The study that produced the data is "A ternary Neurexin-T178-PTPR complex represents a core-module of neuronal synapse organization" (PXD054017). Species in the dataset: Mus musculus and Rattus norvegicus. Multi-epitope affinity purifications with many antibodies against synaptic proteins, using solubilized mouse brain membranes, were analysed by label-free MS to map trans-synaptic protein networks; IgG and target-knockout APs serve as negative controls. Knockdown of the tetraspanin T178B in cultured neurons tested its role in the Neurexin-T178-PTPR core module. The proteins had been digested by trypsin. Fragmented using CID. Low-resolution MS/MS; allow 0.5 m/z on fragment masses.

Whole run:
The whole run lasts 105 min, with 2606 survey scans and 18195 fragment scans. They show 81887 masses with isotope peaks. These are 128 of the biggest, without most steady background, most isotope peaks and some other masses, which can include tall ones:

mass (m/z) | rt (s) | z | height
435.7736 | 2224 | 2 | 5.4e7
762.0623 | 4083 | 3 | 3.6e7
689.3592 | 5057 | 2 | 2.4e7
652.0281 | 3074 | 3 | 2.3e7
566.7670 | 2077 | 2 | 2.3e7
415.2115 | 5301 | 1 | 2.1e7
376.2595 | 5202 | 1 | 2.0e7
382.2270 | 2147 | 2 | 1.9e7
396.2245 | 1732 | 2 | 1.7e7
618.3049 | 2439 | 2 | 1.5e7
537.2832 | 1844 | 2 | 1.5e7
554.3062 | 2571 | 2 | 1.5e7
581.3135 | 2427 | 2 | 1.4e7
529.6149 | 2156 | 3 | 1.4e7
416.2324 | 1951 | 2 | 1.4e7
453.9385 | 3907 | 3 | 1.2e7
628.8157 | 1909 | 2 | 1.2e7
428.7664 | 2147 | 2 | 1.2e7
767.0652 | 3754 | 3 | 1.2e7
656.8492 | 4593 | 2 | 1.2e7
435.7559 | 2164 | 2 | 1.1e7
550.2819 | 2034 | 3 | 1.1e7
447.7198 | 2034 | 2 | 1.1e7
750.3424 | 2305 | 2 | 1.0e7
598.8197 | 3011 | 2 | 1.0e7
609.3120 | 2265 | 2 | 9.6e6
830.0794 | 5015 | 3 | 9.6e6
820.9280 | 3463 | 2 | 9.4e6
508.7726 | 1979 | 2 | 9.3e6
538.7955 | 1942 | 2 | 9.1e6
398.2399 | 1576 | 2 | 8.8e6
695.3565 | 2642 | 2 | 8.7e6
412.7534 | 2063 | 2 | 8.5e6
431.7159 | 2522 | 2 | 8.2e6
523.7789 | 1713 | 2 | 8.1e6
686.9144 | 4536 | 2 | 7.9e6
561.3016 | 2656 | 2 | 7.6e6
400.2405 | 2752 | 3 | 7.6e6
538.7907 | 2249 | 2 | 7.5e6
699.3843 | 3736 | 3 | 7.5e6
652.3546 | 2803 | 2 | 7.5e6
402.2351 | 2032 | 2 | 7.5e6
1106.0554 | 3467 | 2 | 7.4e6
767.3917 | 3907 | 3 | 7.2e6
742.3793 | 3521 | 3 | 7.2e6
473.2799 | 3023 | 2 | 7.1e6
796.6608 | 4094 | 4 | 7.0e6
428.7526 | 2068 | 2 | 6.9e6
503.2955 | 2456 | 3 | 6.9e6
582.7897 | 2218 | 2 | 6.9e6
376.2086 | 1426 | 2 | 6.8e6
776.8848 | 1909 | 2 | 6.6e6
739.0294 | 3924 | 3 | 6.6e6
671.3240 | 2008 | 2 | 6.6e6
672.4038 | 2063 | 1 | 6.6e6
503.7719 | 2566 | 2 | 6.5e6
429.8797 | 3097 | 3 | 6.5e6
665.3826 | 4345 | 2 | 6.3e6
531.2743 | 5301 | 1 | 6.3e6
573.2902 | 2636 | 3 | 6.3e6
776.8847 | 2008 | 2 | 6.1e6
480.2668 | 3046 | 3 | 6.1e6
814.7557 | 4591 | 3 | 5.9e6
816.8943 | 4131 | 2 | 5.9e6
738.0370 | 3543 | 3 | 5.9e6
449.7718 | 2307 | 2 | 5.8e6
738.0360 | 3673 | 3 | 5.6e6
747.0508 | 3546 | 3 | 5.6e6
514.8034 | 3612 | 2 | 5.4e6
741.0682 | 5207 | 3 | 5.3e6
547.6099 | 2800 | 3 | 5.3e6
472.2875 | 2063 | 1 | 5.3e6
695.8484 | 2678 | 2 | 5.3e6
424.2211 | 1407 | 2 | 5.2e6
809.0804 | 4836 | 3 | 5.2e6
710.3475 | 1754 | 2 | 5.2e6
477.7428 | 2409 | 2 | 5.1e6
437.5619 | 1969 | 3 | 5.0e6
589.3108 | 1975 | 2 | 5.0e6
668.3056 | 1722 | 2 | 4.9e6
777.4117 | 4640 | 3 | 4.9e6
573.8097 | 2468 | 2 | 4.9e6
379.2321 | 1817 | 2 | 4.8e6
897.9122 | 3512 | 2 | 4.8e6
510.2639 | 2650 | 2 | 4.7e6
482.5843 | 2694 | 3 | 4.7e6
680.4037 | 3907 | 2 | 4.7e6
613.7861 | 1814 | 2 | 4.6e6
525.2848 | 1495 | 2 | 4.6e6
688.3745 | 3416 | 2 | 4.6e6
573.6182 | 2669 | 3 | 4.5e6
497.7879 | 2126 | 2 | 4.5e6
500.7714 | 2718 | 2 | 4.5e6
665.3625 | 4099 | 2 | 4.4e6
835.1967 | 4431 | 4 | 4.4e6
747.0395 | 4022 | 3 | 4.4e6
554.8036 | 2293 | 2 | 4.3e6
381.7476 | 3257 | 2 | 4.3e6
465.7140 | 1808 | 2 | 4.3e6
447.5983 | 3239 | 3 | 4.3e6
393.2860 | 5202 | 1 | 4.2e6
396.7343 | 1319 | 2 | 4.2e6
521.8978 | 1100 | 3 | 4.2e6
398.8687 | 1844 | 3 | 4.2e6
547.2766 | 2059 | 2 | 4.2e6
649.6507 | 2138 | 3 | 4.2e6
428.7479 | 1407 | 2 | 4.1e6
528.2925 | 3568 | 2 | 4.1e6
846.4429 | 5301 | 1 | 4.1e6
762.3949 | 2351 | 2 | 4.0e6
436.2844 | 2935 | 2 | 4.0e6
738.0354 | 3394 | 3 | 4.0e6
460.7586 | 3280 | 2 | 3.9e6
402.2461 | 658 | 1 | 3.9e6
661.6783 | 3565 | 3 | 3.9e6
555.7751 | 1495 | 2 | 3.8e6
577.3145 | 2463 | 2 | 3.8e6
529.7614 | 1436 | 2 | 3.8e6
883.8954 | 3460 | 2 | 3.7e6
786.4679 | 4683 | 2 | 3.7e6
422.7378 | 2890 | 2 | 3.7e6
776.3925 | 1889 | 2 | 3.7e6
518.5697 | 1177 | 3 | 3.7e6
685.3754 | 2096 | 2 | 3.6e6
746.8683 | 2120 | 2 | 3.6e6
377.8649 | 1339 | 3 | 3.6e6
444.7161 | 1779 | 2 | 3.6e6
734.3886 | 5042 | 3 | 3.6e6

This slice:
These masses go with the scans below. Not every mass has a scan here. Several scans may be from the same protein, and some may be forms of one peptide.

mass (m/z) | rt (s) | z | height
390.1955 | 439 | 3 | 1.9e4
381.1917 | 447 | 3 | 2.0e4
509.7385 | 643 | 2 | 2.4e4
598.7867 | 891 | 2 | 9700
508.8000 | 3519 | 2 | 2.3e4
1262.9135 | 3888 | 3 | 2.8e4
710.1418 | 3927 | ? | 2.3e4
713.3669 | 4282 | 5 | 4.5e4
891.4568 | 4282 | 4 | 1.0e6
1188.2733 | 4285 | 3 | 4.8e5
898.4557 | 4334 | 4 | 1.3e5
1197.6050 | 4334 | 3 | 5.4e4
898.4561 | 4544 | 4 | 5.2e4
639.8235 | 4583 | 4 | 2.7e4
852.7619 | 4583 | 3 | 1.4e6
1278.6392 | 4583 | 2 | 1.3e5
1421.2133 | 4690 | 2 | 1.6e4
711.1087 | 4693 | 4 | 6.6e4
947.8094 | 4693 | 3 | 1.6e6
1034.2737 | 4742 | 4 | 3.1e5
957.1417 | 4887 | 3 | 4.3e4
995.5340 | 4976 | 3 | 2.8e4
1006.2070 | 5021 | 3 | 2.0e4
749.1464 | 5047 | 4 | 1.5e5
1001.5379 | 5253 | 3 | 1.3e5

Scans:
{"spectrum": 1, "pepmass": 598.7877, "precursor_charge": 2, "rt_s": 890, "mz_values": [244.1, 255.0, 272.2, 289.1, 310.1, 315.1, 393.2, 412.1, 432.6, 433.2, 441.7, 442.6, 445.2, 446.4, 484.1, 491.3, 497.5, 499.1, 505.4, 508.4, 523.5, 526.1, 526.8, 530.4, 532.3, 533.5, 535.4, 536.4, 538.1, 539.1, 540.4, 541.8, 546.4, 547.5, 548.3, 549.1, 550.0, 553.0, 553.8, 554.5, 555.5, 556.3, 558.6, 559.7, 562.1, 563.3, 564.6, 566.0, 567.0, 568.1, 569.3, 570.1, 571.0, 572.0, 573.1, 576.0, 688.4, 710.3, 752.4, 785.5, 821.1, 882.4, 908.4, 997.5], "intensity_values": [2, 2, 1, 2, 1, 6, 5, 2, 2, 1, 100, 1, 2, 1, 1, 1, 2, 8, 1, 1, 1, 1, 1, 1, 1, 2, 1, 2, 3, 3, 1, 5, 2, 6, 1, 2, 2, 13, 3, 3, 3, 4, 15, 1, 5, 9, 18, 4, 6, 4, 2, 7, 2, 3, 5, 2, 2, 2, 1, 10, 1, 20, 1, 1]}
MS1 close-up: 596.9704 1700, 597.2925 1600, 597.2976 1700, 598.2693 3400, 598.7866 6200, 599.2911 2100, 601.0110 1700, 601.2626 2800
Matched peaks:
m/z 289.1: y(2)
m/z 315.1: b(4)
m/z 393.2: y(6)^2+
m/z 441.7: y(7)^2+
m/z 499.1: y(8)^2+
m/z 556.3: y(4)-17
m/z 563.3: y(10)^2+
m/z 573.1: y(4)
m/z 785.5: y(6)
m/z 882.4: y(7)
Peptide call: AGADPPDQK(+27.99)NR
Reliability: very likely, 90%
Source protein: Transmembrane protein 178A (Tmem178a, Q9CZ16)

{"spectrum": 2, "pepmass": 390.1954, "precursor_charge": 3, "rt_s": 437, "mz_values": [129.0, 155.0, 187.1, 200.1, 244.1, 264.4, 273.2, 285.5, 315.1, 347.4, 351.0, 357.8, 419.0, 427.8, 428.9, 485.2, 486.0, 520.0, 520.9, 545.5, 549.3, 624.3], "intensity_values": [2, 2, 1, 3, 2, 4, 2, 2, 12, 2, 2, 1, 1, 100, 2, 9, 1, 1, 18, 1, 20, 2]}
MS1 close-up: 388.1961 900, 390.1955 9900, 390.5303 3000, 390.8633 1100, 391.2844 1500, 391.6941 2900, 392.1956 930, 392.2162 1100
Compared with scan 1, this peptide measures about 28.00 Da lighter. Shared peaks include that scan's b(4). Shifted by that mass, divided by the ion's charge: that scan's y(7)^2+ to 427.8, y(8)^2+ to 485.2, y(10)^2+ to 549.3.
Matched peaks:
m/z 200.1: b(3)
m/z 273.2: y(4)^2+
m/z 315.1: b(4)
m/z 427.8: y(7)^2+
m/z 485.2: y(8)^2+
m/z 520.9: y(9)^2+
m/z 549.3: y(10)^2+
Peptide call: AGADPPDQKNR
Reliability: near certain, 99%
Source protein: Transmembrane protein 178A (Tmem178a, Q9CZ16)

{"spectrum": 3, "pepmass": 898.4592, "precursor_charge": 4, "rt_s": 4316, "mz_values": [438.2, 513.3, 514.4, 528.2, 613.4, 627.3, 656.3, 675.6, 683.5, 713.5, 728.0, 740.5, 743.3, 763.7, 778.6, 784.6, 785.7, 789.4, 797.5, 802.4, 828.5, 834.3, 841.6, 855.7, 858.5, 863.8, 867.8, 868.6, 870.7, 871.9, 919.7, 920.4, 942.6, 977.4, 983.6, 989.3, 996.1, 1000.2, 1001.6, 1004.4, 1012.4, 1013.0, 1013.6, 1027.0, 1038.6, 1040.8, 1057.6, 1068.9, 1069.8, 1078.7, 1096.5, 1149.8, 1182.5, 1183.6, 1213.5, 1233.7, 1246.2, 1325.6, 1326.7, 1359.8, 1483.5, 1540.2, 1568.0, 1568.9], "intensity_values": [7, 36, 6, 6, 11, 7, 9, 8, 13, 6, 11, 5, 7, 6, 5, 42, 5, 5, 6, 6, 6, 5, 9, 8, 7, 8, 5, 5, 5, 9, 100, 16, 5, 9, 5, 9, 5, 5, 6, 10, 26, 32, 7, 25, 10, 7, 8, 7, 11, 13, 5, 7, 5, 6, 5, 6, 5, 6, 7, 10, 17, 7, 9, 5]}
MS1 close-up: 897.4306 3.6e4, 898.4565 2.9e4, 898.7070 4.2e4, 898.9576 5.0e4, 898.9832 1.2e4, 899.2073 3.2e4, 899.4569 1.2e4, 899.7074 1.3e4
Matched peaks:
m/z 513.3: y(5)
m/z 514.4: y(5) isotope
m/z 528.2: b(6)
m/z 613.4: y(18)^3+
m/z 627.3: b(7)
m/z 656.3: y(13)^2+
m/z 675.6: y(19)^3+
m/z 683.5: y(7)
m/z 728.0: b(14)^2+
m/z 740.5: b(8)
m/z 784.6: b(15)^2+
m/z 841.6: b(9)
m/z 919.7: y(18)^2+
m/z 989.3: y(27)^3+
m/z 1013.0: y(19)^2+
m/z 1027.0: b(19)^2+
m/z 1182.5: y(12)
m/z 1213.5: b(12)
m/z 1326.7: b(13)
m/z 1483.5: b(28)^2+
m/z 1568.0: b(15)
m/z 1568.9: b(15) isotope
Peptide call: TAGAQVVLTDQELQLWPSDLDKPSAS(+27.99)EGLPPGSR
Reliability: long shot, 10%
Competing matches: TAGAQVVLTDQELQLWPSDLDKPS(+27.99)ASEGLPPGSR [long shot, 10%]; TAGAQVVLTDQELQLWPSDLDK(+27.99)PSASEGLPPGSR [long shot, 10%]
Source protein: 2',3'-cyclic-nucleotide 3'-phosphodiesterase (Cnp, P16330), if the peptide is right

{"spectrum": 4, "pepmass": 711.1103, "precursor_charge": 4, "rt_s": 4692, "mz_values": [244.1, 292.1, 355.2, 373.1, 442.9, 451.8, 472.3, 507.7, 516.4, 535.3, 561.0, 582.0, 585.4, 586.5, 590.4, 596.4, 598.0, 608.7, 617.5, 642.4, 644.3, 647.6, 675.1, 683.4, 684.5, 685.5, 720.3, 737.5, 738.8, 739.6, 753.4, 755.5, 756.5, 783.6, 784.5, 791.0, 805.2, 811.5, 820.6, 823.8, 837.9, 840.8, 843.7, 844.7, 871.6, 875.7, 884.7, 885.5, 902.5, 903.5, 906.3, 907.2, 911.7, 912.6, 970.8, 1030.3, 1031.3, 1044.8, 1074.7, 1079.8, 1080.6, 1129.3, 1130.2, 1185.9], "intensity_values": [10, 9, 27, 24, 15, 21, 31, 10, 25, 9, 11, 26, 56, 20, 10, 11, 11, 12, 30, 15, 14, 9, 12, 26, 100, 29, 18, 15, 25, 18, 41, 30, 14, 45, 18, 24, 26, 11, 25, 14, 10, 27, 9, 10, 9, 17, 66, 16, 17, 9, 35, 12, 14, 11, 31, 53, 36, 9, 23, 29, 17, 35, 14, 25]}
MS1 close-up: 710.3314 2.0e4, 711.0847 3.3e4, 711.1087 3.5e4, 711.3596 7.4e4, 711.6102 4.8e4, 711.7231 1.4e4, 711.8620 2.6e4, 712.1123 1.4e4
Matched peaks:
m/z 244.1: y(2)
m/z 355.2: y(3)-18
m/z 373.1: y(3)
m/z 451.8: b(7)^2+
m/z 472.3: y(4)
m/z 516.4: b(8)^2+
m/z 582.0: b(9)^2+
m/z 585.4: y(5)
m/z 586.5: y(5) isotope
m/z 617.5: b(10)^2+
m/z 642.4: b(5)
m/z 683.4: y(11)^2+
m/z 684.5: y(6)
m/z 685.5: y(6) isotope
m/z 737.5: b(6)-18
m/z 755.5: b(6)
m/z 756.5: b(6) isotope
m/z 783.6: y(7)
m/z 784.5: y(7) isotope
m/z 805.2: y(13)^2+
m/z 811.5: b(13)-18^2+
m/z 820.6: b(13)^2+
m/z 840.8: y(14)^2+
m/z 884.7: b(14)^2+
m/z 902.5: b(7)
m/z 903.5: b(7) isotope
m/z 906.3: y(15)^2+
m/z 911.7: y(8)
m/z 970.8: y(16)^2+
m/z 1030.3: b(16)^2+
m/z 1074.7: y(9)
m/z 1079.8: b(17)^2+
m/z 1129.3: b(18)^2+
m/z 1185.9: b(19)^2+
Peptide call: ERLDQLFEMADQYQYQVVLVEPK
Reliability: near certain, 99%
Source protein: 2',3'-cyclic-nucleotide 3'-phosphodiesterase (Cnp, P16330)

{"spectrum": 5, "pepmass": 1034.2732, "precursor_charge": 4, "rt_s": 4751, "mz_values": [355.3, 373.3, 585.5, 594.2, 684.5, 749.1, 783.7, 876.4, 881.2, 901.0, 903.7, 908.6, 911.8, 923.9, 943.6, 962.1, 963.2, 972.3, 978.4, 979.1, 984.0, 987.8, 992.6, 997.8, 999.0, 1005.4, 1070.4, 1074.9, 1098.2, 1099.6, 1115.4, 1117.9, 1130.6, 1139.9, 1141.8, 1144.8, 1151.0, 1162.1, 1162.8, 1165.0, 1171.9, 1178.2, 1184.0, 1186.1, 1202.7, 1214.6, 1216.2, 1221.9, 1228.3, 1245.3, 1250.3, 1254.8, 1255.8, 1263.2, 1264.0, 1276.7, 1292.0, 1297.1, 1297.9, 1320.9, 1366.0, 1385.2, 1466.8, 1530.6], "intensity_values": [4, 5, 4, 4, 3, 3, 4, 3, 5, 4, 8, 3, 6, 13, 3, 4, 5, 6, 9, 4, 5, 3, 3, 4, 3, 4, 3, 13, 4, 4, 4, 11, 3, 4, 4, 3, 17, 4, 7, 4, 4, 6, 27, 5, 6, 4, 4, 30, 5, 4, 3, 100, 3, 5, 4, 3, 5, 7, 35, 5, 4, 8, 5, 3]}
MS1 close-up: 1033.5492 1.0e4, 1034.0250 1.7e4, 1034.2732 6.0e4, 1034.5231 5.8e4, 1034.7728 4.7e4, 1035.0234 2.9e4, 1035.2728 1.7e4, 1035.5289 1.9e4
Matched peaks:
m/z 373.3: y(3)
m/z 585.5: y(5)
m/z 684.5: y(6)
m/z 783.7: y(7)
m/z 903.7: b(15)^2+
m/z 911.8: y(8)
m/z 923.9: b(23)^3+
m/z 1074.9: y(9)
m/z 1117.9: b(27)^3+
m/z 1151.0: b(28)^3+
m/z 1165.0: y(19)^2+
m/z 1184.0: b(29)^3+
m/z 1320.9: b(22)^2+
m/z 1366.0: y(11)
m/z 1530.6: b(25)^2+
Peptide call: VLVLDDTNHERERLDQLFEMADQYQYQVVLVEPK picked at isotope +1
Reliability: long shot, 20%
Competing matches: VLVLDDTNHERER(+0.98)LDQLFEMADQYQYQVVLVEPK [long shot, 15%]; VLVLDDTN(+0.98)HERERLDQLFEMADQYQYQVVLVEPK [long shot, 15%]; VLVLDDTNHER(+0.98)ERLDQLFEMADQYQYQVVLVEPK [long shot, 15%]
Source protein: 2',3'-cyclic-nucleotide 3'-phosphodiesterase (Cnp, P16330), if the peptide is right

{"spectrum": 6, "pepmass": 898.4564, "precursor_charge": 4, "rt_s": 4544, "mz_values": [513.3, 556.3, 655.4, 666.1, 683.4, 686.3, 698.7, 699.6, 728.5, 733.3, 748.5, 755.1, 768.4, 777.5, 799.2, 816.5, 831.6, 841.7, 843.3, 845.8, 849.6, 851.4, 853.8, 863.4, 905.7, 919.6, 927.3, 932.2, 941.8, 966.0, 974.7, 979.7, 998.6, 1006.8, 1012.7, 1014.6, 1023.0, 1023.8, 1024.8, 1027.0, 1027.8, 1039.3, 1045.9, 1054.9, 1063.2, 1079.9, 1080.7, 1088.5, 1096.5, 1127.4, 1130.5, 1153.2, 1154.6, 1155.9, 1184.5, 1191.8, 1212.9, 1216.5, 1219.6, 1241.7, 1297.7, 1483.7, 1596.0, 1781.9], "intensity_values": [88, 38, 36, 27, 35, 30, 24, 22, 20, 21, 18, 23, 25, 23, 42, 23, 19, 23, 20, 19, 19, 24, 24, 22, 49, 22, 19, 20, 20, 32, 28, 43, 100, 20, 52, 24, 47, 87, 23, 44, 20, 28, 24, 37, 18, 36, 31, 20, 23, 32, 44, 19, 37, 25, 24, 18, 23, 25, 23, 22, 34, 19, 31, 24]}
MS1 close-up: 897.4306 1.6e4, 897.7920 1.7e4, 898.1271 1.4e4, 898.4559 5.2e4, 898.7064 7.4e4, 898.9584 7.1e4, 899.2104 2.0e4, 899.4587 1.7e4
Matched peaks:
m/z 513.3: y(5)
m/z 556.3: b(6)
m/z 655.4: b(7)
m/z 666.1: y(19)^3+
m/z 683.4: y(7)
m/z 768.4: b(8)
m/z 905.7: y(18)^2+
m/z 974.7: b(18)-18^2+
m/z 979.7: y(27)^3+
m/z 998.6: y(19)^2+
m/z 1012.7: y(28)^3+
m/z 1054.9: y(20)^2+
m/z 1088.5: y(30)^3+ or b(20)-18^2+
m/z 1154.6: y(12)
m/z 1219.6: b(22)^2+
m/z 1241.7: b(12)
m/z 1483.7: b(28)^2+
m/z 1596.0: b(15)
m/z 1781.9: b(16)
Peptide call: (+27.99)-TAGAQVVLTDQELQLWPSDLDKPSASEGLPPGSR
Reliability: long shot, 30%
Source protein: 2',3'-cyclic-nucleotide 3'-phosphodiesterase (Cnp, P16330), if the peptide is right

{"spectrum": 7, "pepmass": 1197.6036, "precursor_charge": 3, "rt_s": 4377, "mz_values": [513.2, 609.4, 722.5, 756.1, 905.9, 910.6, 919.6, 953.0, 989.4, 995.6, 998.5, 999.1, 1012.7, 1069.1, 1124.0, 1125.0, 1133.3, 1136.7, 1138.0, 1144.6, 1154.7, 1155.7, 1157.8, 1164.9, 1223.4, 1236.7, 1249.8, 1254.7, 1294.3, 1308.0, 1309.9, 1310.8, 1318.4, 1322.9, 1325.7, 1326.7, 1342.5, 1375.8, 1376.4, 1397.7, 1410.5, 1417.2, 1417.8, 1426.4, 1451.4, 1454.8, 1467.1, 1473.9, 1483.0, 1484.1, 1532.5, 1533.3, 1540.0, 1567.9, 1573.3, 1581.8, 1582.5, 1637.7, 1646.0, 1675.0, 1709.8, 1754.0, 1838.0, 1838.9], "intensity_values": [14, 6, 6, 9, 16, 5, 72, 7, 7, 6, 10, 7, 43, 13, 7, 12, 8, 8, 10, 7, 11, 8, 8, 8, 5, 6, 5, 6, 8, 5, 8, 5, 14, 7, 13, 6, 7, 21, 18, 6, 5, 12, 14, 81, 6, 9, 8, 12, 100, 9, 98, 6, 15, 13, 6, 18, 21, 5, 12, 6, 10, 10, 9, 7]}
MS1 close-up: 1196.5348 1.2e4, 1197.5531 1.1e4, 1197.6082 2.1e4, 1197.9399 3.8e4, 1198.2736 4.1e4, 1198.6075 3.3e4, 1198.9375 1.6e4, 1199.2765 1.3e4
Matched peaks:
m/z 513.2: y(5)
m/z 722.5: b(8)-18
m/z 756.1: y(21)^3+ or y(15)^2+
m/z 910.6: y(18)-18^2+
m/z 919.6: y(18)^2+
m/z 1012.7: y(19)^2+
m/z 1069.1: y(20)^2+
m/z 1133.3: y(21)^2+
m/z 1136.7: y(12)-18
m/z 1154.7: y(12)
m/z 1155.7: y(12) isotope
m/z 1318.4: y(24)^2+
m/z 1375.8: y(25)^2+
m/z 1397.7: y(14)
m/z 1417.2: y(26)-18^2+
m/z 1426.4: y(26)^2+
m/z 1454.8: b(14) or b(27)^2+
m/z 1473.9: y(27)-18^2+
m/z 1483.0: y(27)^2+
m/z 1532.5: y(28)^2+
m/z 1540.0: b(29)^2+
m/z 1567.9: b(15)
m/z 1581.8: y(29)^2+
m/z 1646.0: y(30)^2+
m/z 1709.8: y(32)^2+
m/z 1754.0: b(16)
m/z 1838.0: y(18)
m/z 1838.9: y(18) isotope
Peptide call: TAGAQVVLTDQELQLWPS(+27.99)DLDKPSASEGLPPGSR
Reliability: likely, 70%
Competing matches: TAGAQVVLTDQELQLWPSDLDKPSAS(+27.99)EGLPPGSR [long shot, 10%]
Source protein: 2',3'-cyclic-nucleotide 3'-phosphodiesterase (Cnp, P16330)

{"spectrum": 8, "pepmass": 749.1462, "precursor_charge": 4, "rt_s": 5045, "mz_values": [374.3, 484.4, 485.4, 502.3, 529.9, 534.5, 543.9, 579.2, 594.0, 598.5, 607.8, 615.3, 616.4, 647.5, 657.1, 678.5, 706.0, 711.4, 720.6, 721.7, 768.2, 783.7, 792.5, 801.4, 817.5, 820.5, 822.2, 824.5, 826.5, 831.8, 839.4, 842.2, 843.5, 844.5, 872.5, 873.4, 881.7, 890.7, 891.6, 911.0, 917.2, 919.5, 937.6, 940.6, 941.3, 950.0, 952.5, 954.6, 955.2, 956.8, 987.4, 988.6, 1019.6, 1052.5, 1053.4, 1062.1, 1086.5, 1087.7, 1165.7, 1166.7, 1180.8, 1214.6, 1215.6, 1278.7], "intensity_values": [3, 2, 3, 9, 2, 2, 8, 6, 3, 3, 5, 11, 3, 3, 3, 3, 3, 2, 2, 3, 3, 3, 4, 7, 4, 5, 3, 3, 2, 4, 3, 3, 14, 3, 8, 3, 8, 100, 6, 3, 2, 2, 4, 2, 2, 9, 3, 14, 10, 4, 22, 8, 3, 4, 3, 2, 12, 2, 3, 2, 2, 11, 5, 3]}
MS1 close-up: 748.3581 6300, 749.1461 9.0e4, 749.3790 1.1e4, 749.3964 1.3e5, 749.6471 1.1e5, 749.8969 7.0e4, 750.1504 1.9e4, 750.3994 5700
Matched peaks:
m/z 374.3: y(3)
m/z 484.4: y(4)-18
m/z 502.3: y(4)
m/z 543.9: b(11)^2+
m/z 615.3: y(5)
m/z 616.4: y(5) isotope
m/z 706.0: b(14)^2+
m/z 792.5: y(14)^2+
m/z 801.4: b(8)
m/z 820.5: b(16)^2+
m/z 826.5: y(7)-17
m/z 842.2: y(15)^2+
m/z 843.5: y(7)
m/z 844.5: y(7) isotope
m/z 872.5: b(9)
m/z 873.4: b(9) isotope
m/z 890.7: y(16)^2+
m/z 987.4: b(10)
m/z 1019.6: b(20)^2+
m/z 1086.5: b(11)
m/z 1087.7: b(11) isotope
m/z 1214.6: b(12)
m/z 1215.6: b(12) isotope
Peptide call: AHVTLGC(+47.98)AADVQPVQTGLDLLDILQQVK
Reliability: likely, 80%
Source protein: 2',3'-cyclic-nucleotide 3'-phosphodiesterase (Cnp, P16330), if the peptide is right

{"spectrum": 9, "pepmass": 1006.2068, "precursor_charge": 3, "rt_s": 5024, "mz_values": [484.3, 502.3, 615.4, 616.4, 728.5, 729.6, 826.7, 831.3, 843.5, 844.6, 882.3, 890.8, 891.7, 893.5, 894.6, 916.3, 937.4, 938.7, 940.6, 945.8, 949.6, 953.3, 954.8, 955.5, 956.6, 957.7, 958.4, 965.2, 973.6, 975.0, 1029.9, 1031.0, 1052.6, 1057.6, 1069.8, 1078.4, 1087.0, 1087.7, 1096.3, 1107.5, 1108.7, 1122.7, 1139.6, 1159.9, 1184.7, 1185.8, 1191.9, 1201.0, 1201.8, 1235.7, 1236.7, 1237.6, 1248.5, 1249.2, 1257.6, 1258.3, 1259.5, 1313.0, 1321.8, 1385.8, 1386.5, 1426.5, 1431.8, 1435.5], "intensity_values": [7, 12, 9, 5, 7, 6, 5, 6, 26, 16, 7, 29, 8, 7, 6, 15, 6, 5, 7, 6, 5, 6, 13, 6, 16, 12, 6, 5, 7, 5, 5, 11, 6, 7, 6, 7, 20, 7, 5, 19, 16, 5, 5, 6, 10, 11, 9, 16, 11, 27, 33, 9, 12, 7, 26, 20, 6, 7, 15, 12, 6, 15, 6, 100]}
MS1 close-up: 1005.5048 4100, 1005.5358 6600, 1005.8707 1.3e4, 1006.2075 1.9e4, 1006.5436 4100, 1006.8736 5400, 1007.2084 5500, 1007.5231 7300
Matched peaks: no ion series assigned
Peptide call: none found

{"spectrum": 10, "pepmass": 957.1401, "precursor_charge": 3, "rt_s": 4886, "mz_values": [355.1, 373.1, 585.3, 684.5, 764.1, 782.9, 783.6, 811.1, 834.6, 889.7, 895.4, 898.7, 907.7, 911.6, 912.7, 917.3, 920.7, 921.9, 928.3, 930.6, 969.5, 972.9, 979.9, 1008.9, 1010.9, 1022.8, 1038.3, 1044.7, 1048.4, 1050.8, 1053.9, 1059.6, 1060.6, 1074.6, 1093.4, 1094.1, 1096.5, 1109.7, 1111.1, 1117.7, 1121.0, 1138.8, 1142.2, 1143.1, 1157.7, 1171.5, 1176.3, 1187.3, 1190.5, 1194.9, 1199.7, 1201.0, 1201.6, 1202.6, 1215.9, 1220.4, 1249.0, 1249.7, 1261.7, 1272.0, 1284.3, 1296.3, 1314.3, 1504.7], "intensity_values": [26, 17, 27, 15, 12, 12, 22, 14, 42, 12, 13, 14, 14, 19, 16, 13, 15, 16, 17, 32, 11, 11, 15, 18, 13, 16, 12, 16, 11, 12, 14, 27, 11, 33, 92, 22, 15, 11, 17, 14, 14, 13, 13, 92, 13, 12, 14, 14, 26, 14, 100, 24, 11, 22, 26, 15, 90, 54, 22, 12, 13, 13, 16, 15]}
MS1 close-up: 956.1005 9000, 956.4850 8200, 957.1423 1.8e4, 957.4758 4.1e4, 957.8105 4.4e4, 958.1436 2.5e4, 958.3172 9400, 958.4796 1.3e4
Compared with scan 4, the neutral mass is about 27.99 Da heavier. Recurring here: scan 4's y(3), y(5), y(6), y(7), y(8) and y(9). Moved by the same mass, divided by the ion's charge: scan 4's b(7) to 930.6, b(13)^2+ to 834.6, b(14)^2+ to 898.7, b(17)^2+ to 1093.4, b(18)^2+ to 1143.1.
Matched peaks:
m/z 373.1: y(3)
m/z 585.3: y(5)
m/z 684.5: y(6)
m/z 783.6: y(7)
m/z 834.6: b(13)^2+
m/z 889.7: b(14)-18^2+
m/z 898.7: b(14)^2+
m/z 911.6: y(8)
m/z 930.6: b(7)
m/z 979.9: b(15)^2+
m/z 1059.6: b(8)
m/z 1060.6: b(8) isotope
m/z 1074.6: y(9)
m/z 1093.4: b(17)^2+
m/z 1143.1: b(18)^2+
m/z 1190.5: b(9)
m/z 1199.7: b(19)^2+
m/z 1202.6: y(10)
m/z 1249.0: b(20)^2+
m/z 1261.7: b(10)
m/z 1504.7: b(12)
Peptide call: (+27.99)-ERLDQLFEMADQYQYQVVLVEPK
Reliability: likely, 70%
Source protein: 2',3'-cyclic-nucleotide 3'-phosphodiesterase (Cnp, P16330), if the peptide is right

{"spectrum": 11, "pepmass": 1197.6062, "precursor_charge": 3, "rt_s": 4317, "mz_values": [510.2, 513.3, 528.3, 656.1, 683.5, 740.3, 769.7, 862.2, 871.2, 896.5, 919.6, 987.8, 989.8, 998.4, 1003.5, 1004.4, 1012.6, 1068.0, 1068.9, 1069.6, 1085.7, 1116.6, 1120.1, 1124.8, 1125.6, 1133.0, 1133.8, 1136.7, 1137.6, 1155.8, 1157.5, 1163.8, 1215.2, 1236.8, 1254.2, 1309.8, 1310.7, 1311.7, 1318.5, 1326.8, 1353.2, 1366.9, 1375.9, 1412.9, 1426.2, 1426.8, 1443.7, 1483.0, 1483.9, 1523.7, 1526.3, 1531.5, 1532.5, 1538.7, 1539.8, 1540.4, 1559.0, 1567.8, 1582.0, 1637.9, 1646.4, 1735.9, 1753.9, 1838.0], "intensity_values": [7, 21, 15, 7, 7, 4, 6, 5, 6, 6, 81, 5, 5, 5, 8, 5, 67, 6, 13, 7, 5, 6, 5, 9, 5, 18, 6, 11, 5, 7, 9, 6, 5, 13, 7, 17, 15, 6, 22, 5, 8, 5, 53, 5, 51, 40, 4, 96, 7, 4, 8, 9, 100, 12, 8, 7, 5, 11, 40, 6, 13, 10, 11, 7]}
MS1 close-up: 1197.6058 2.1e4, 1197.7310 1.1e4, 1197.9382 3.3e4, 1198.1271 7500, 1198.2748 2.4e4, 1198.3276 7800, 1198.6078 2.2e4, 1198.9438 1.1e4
Matched peaks:
m/z 510.2: b(6)-18
m/z 513.3: y(5)
m/z 528.3: b(6)
m/z 656.1: y(13)^2+
m/z 683.5: y(7)
m/z 740.3: b(8)
m/z 871.2: y(17)^2+
m/z 919.6: y(18)^2+
m/z 998.4: y(10)
m/z 1003.5: y(19)-18^2+
m/z 1012.6: y(19)^2+
m/z 1068.9: y(20)^2+
m/z 1133.0: y(21)^2+
m/z 1318.5: y(24)^2+
m/z 1326.8: b(13)
m/z 1375.9: y(25)^2+
m/z 1426.2: y(26)^2+
m/z 1483.0: y(27)^2+
m/z 1532.5: y(28)^2+
m/z 1538.7: y(15)
m/z 1567.8: b(15)
m/z 1582.0: y(29)^2+
m/z 1735.9: b(16)-18
m/z 1753.9: b(16)
m/z 1838.0: y(18)
Peptide call: TAGAQVVLTDQELQLWPSDLDKPSAS(+27.99)EGLPPGSR
Reliability: toss-up, 60%
Competing matches: TAGAQVVLTDQELQLWPSDLDKPS(+27.99)ASEGLPPGSR [long shot, 15%]; TAGAQVVLTDQELQLWPS(+27.99)DLDKPSASEGLPPGSR [long shot, 10%]
Source protein: 2',3'-cyclic-nucleotide 3'-phosphodiesterase (Cnp, P16330)

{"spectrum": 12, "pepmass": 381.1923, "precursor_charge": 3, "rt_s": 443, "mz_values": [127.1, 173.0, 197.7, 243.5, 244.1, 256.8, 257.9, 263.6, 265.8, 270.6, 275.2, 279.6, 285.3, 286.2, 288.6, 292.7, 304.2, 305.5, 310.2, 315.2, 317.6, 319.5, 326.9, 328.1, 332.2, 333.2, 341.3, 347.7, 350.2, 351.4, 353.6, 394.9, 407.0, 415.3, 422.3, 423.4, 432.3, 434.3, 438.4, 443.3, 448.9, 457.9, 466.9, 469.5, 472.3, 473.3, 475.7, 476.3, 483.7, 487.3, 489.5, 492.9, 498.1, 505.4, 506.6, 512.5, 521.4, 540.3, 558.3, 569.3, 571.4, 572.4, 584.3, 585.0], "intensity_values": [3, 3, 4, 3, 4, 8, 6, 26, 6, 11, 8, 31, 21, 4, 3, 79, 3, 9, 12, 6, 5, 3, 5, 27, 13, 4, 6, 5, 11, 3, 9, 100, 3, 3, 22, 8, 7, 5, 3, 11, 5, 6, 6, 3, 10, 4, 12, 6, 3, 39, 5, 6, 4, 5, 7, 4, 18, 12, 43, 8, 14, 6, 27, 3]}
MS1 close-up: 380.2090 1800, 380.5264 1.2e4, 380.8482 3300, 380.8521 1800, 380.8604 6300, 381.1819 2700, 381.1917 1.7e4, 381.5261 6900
Matched peaks:
m/z 270.6: b(6)-18^2+
m/z 275.2: y(2)
m/z 279.6: b(6)^2+
m/z 292.7: y(5)^2+
m/z 315.2: b(3)
m/z 328.1: b(7)^2+
m/z 350.2: y(6)^2+
m/z 434.3: b(9)^2+
m/z 443.3: b(5)
m/z 487.3: y(4)
m/z 540.3: b(6)-18
m/z 558.3: b(6)
m/z 584.3: y(5)
Peptide call: SRAGADPPDQK
Reliability: near certain, 99%
Source protein: Transmembrane protein 178A (Tmem178a, Q9CZ16)

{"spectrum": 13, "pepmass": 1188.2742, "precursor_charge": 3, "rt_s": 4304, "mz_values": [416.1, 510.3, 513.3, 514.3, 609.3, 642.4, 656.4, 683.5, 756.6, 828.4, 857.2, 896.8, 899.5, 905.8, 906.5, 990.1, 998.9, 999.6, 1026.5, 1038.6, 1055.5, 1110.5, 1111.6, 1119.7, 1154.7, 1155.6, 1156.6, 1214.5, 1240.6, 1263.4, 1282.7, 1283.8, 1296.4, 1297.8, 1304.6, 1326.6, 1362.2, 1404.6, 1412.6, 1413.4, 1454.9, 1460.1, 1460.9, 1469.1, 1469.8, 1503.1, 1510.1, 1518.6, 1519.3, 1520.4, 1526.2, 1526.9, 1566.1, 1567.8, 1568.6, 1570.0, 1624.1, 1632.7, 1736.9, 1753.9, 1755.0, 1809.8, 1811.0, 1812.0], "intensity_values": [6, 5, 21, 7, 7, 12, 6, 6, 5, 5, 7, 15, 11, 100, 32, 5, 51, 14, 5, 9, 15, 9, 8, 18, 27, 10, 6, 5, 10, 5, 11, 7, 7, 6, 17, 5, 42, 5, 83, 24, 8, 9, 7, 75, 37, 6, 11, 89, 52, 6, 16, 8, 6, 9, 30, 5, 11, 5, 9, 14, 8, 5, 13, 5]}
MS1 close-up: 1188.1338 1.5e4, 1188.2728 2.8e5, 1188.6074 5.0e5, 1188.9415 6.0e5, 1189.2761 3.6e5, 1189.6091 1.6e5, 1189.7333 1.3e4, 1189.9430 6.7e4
Matched peaks:
m/z 510.3: b(6)-18
m/z 513.3: y(5)
m/z 514.3: y(5) isotope
m/z 683.5: y(7)
m/z 857.2: y(17)^2+
m/z 899.5: y(9)
m/z 905.8: y(18)^2+
m/z 998.9: y(19)^2+
m/z 1055.5: y(20)^2+
m/z 1110.5: y(21)-17^2+ or y(21)-18^2+
m/z 1154.7: y(12)
m/z 1155.6: y(12) isotope
m/z 1240.6: y(23)^2+
m/z 1282.7: y(13)
m/z 1283.8: y(13) isotope
m/z 1304.6: y(24)^2+
m/z 1326.6: b(13)
m/z 1362.2: y(25)^2+
m/z 1412.6: y(26)^2+
m/z 1454.9: b(14)
m/z 1469.1: b(28)^2+ or y(27)^2+
m/z 1518.6: y(28)^2+
m/z 1526.2: b(29)^2+
m/z 1567.8: b(15) or y(29)^2+
m/z 1736.9: b(16)-17
m/z 1753.9: b(16)
m/z 1755.0: b(16) isotope
m/z 1809.8: y(18)
Peptide call: TAGAQVVLTDQELQLWPSDLDKPSASEGLPPGSR
Reliability: near certain, 99%
Source protein: 2',3'-cyclic-nucleotide 3'-phosphodiesterase (Cnp, P16330)

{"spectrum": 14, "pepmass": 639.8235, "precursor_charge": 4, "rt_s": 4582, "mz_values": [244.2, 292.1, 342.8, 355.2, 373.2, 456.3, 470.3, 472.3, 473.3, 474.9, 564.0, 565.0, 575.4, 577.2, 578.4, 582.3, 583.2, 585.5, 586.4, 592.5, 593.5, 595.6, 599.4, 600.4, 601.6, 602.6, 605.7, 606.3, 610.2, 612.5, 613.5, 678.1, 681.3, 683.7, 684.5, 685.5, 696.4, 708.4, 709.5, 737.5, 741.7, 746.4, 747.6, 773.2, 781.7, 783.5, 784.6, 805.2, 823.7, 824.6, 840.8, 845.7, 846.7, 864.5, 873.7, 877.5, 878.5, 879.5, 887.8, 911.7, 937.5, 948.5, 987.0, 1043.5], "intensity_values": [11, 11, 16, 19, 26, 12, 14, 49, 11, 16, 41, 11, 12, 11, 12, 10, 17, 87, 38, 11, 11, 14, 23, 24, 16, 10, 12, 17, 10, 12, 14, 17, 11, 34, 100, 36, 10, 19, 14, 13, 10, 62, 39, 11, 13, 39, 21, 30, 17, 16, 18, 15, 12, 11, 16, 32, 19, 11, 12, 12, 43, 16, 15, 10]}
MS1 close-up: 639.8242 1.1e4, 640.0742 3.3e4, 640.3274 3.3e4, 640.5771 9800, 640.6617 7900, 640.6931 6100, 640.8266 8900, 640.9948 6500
Against scan 4, this peptide measures about 285.15 Da lighter. Shared peaks include scan 4's y(4), y(5), y(6), y(7), y(8), y(11)^2+, y(13)^2+ and y(14)^2+. Shifted by that mass, divided by the ion's charge: that scan's b(6) to 470.3 (b(4) here), b(13)^2+ to 678.1 (b(11)^2+ here).
Matched peaks:
m/z 244.2: y(2)
m/z 342.8: y(6)^2+
m/z 355.2: y(3)-18
m/z 373.2: y(3)
m/z 456.3: y(8)^2+
m/z 470.3: b(4)
m/z 472.3: y(4)
m/z 473.3: y(4) isotope
m/z 585.5: y(5)
m/z 586.4: y(5) isotope
m/z 599.4: b(5)-18
m/z 678.1: b(11)^2+
m/z 683.7: y(11)^2+
m/z 684.5: y(6)
m/z 685.5: y(6) isotope
m/z 746.4: b(6)
m/z 783.5: y(7)
m/z 784.6: y(7) isotope
m/z 805.2: y(13)^2+
m/z 823.7: b(13)^2+
m/z 840.8: y(14)^2+
m/z 877.5: b(7)
m/z 878.5: b(7) isotope
m/z 911.7: y(8)
m/z 948.5: b(8)
Peptide call: LDQLFEMADQYQYQVVLVEPK
Reliability: near certain, 99%
Source protein: 2',3'-cyclic-nucleotide 3'-phosphodiesterase (Cnp, P16330)

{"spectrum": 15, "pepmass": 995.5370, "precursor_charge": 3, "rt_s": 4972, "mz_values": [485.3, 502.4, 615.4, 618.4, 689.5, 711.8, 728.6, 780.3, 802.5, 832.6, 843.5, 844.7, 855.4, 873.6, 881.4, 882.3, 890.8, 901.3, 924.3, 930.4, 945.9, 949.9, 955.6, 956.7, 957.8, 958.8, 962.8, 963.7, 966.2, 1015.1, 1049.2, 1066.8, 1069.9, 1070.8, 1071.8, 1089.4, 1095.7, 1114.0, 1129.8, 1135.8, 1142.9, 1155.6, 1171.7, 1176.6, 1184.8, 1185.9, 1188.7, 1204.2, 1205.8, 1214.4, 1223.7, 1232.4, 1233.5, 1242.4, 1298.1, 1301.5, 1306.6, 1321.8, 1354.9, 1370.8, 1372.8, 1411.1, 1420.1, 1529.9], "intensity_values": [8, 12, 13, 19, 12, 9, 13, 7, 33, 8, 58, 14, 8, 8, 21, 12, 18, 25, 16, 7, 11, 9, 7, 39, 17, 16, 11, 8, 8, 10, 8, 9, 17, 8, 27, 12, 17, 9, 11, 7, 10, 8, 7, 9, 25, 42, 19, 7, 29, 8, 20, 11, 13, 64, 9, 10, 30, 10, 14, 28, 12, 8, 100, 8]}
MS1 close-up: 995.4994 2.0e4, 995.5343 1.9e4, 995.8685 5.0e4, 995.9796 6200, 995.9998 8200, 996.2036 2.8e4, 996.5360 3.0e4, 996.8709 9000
Matched peaks:
m/z 485.3: y(4)-17
m/z 502.4: y(4)
m/z 615.4: y(5)
m/z 728.6: y(6)
m/z 843.5: y(7)
m/z 901.3: b(18)^2+
m/z 945.9: y(17)^2+
m/z 956.7: y(8)
m/z 957.8: y(8) isotope
m/z 1015.1: b(20)^2+
m/z 1069.9: y(9)
m/z 1070.8: y(9) isotope
m/z 1071.8: b(21)^2+
m/z 1095.7: b(11)
m/z 1184.8: y(10)
m/z 1185.9: b(23)^2+
m/z 1205.8: b(12)-18
m/z 1223.7: b(12)
m/z 1232.4: y(23)^2+
m/z 1233.5: b(24)-18^2+
m/z 1242.4: b(24)^2+
m/z 1306.6: b(25)^2+
m/z 1354.9: y(12)
m/z 1420.1: b(27)^2+
m/z 1529.9: b(15)-18
Peptide call: AHVTLGC(+57.02)AADVQPVQT(-18.01)GLDLLDILQQVK
Reliability: toss-up, 40%
Competing matches: AHVTLGC(+57.02)AAD(-18.01)VQPVQTGLDLLDILQQVK [long shot, 30%]; AHVT(-18.01)LGC(+57.02)AADVQPVQTGLDLLDILQQVK [long shot, 5%]
Source protein: 2',3'-cyclic-nucleotide 3'-phosphodiesterase (Cnp, P16330), if the peptide is right

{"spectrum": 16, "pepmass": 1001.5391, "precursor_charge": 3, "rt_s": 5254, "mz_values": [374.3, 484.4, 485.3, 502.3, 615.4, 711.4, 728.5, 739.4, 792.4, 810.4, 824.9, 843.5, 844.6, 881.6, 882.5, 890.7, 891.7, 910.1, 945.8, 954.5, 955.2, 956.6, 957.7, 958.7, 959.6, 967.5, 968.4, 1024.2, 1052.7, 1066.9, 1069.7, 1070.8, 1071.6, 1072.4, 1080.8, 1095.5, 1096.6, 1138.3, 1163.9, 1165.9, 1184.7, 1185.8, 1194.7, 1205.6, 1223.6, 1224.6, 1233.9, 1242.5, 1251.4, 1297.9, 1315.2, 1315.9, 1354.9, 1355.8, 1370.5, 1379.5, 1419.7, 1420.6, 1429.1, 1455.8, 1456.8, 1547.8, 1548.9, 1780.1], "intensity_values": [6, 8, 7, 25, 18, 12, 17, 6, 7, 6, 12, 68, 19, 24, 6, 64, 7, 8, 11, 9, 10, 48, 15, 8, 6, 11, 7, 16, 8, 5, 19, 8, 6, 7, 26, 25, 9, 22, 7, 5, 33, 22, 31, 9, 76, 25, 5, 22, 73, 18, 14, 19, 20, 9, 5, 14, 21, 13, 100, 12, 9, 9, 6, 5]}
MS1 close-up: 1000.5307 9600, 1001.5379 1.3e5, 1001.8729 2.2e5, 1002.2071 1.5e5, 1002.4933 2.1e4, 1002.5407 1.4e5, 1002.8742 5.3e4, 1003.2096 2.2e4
Matched peaks:
m/z 374.3: y(3)
m/z 484.4: y(4)-18
m/z 502.3: y(4)
m/z 615.4: y(5)
m/z 711.4: a(7) or y(6)-17
m/z 728.5: y(6)
m/z 739.4: b(7)
m/z 810.4: b(8)
m/z 824.9: b(16)^2+
m/z 843.5: y(7)
m/z 844.6: y(7) isotope
m/z 881.6: y(16)-18^2+ or b(9)
m/z 890.7: y(16)^2+
m/z 910.1: b(18)^2+
m/z 954.5: y(17)^2+
m/z 956.6: y(8)
m/z 957.7: y(8) isotope
m/z 967.5: b(19)^2+
m/z 1024.2: b(20)^2+
m/z 1069.7: y(9)
m/z 1070.8: y(9) isotope
m/z 1080.8: b(21)^2+
m/z 1095.5: b(11)
m/z 1096.6: b(11) isotope
m/z 1138.3: b(22)^2+
m/z 1184.7: y(10)
m/z 1185.8: y(10) isotope
m/z 1194.7: b(23)^2+
m/z 1205.6: b(12)-18
m/z 1223.6: b(12)
m/z 1224.6: b(12) isotope
m/z 1251.4: b(24)^2+
m/z 1297.9: y(24)^2+
m/z 1315.2: b(25)^2+
m/z 1354.9: y(12)
m/z 1355.8: y(12) isotope
m/z 1379.5: b(26)^2+
m/z 1419.7: b(14)
m/z 1420.6: b(14) isotope
m/z 1429.1: b(27)^2+
m/z 1455.8: y(13)
m/z 1456.8: y(13) isotope
m/z 1547.8: b(15)
m/z 1548.9: b(15) isotope
m/z 1780.1: y(16)
Peptide call: AHVTLGC(+57.02)AADVQPVQTGLDLLDILQQVK
Reliability: near certain, 99%
Source protein: 2',3'-cyclic-nucleotide 3'-phosphodiesterase (Cnp, P16330)

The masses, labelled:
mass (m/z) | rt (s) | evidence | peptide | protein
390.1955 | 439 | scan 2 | AGADPPDQKNR | Tmem178a
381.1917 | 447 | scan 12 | SRAGADPPDQK | Tmem178a
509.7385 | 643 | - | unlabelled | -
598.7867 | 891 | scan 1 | AGADPPDQK(+27.99)NR | Tmem178a
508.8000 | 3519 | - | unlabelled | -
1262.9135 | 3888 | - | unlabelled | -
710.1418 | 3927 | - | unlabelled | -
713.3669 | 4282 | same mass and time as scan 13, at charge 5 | TAGAQVVLTDQELQLWPSDLDKPSASEGLPPGSR | Cnp
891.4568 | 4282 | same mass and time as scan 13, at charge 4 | TAGAQVVLTDQELQLWPSDLDKPSASEGLPPGSR | Cnp
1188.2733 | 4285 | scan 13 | TAGAQVVLTDQELQLWPSDLDKPSASEGLPPGSR | Cnp
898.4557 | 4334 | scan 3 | TAGAQVVLTDQELQLWPSDLDKPSAS(+27.99)EGLPPGSR (only a guess) | Cnp, if the peptide is right
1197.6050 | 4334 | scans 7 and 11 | TAGAQVVLTDQELQLWPS(+27.99)DLDKPSASEGLPPGSR (site uncertain) | Cnp
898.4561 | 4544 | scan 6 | (+27.99)-TAGAQVVLTDQELQLWPSDLDKPSASEGLPPGSR (only a guess) | Cnp, if the peptide is right
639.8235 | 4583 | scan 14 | LDQLFEMADQYQYQVVLVEPK | Cnp
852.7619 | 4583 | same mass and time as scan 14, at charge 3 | LDQLFEMADQYQYQVVLVEPK | Cnp
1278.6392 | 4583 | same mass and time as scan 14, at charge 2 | LDQLFEMADQYQYQVVLVEPK | Cnp
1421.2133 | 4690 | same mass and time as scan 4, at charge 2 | ERLDQLFEMADQYQYQVVLVEPK | Cnp
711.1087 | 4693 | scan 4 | ERLDQLFEMADQYQYQVVLVEPK | Cnp
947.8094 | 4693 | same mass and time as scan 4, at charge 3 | ERLDQLFEMADQYQYQVVLVEPK | Cnp
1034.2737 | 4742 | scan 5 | VLVLDDTNHERERLDQLFEMADQYQYQVVLVEPK picked at isotope +1 (only a guess) | Cnp, if the peptide is right
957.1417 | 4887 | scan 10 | (+27.99)-ERLDQLFEMADQYQYQVVLVEPK (uncertain) | Cnp, if the peptide is right
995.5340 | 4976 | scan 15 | AHVTLGC(+57.02)AADVQPVQT(-18.01)GLDLLDILQQVK (only a guess) | Cnp, if the peptide is right
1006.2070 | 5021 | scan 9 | unlabelled | -
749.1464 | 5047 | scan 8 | AHVTLGC(+47.98)AADVQPVQTGLDLLDILQQVK (uncertain) | Cnp, if the peptide is right
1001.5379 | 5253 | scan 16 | AHVTLGC(+57.02)AADVQPVQTGLDLLDILQQVK | Cnp

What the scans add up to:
- Scans 1, 2 and 12: 2 peptides of Transmembrane protein 178A (Tmem178a, Q9CZ16). These scans cover residues 46-58 of its 297 residues.
- Scans 4, 7, 11, 13, 14 and 16: 4 peptides of 2',3'-cyclic-nucleotide 3'-phosphodiesterase (Cnp, P16330). These scans cover residues 128-150 and 294-355 of its 420 residues. Scans 3, 5, 6, 8, 10 and 15 may belong here too.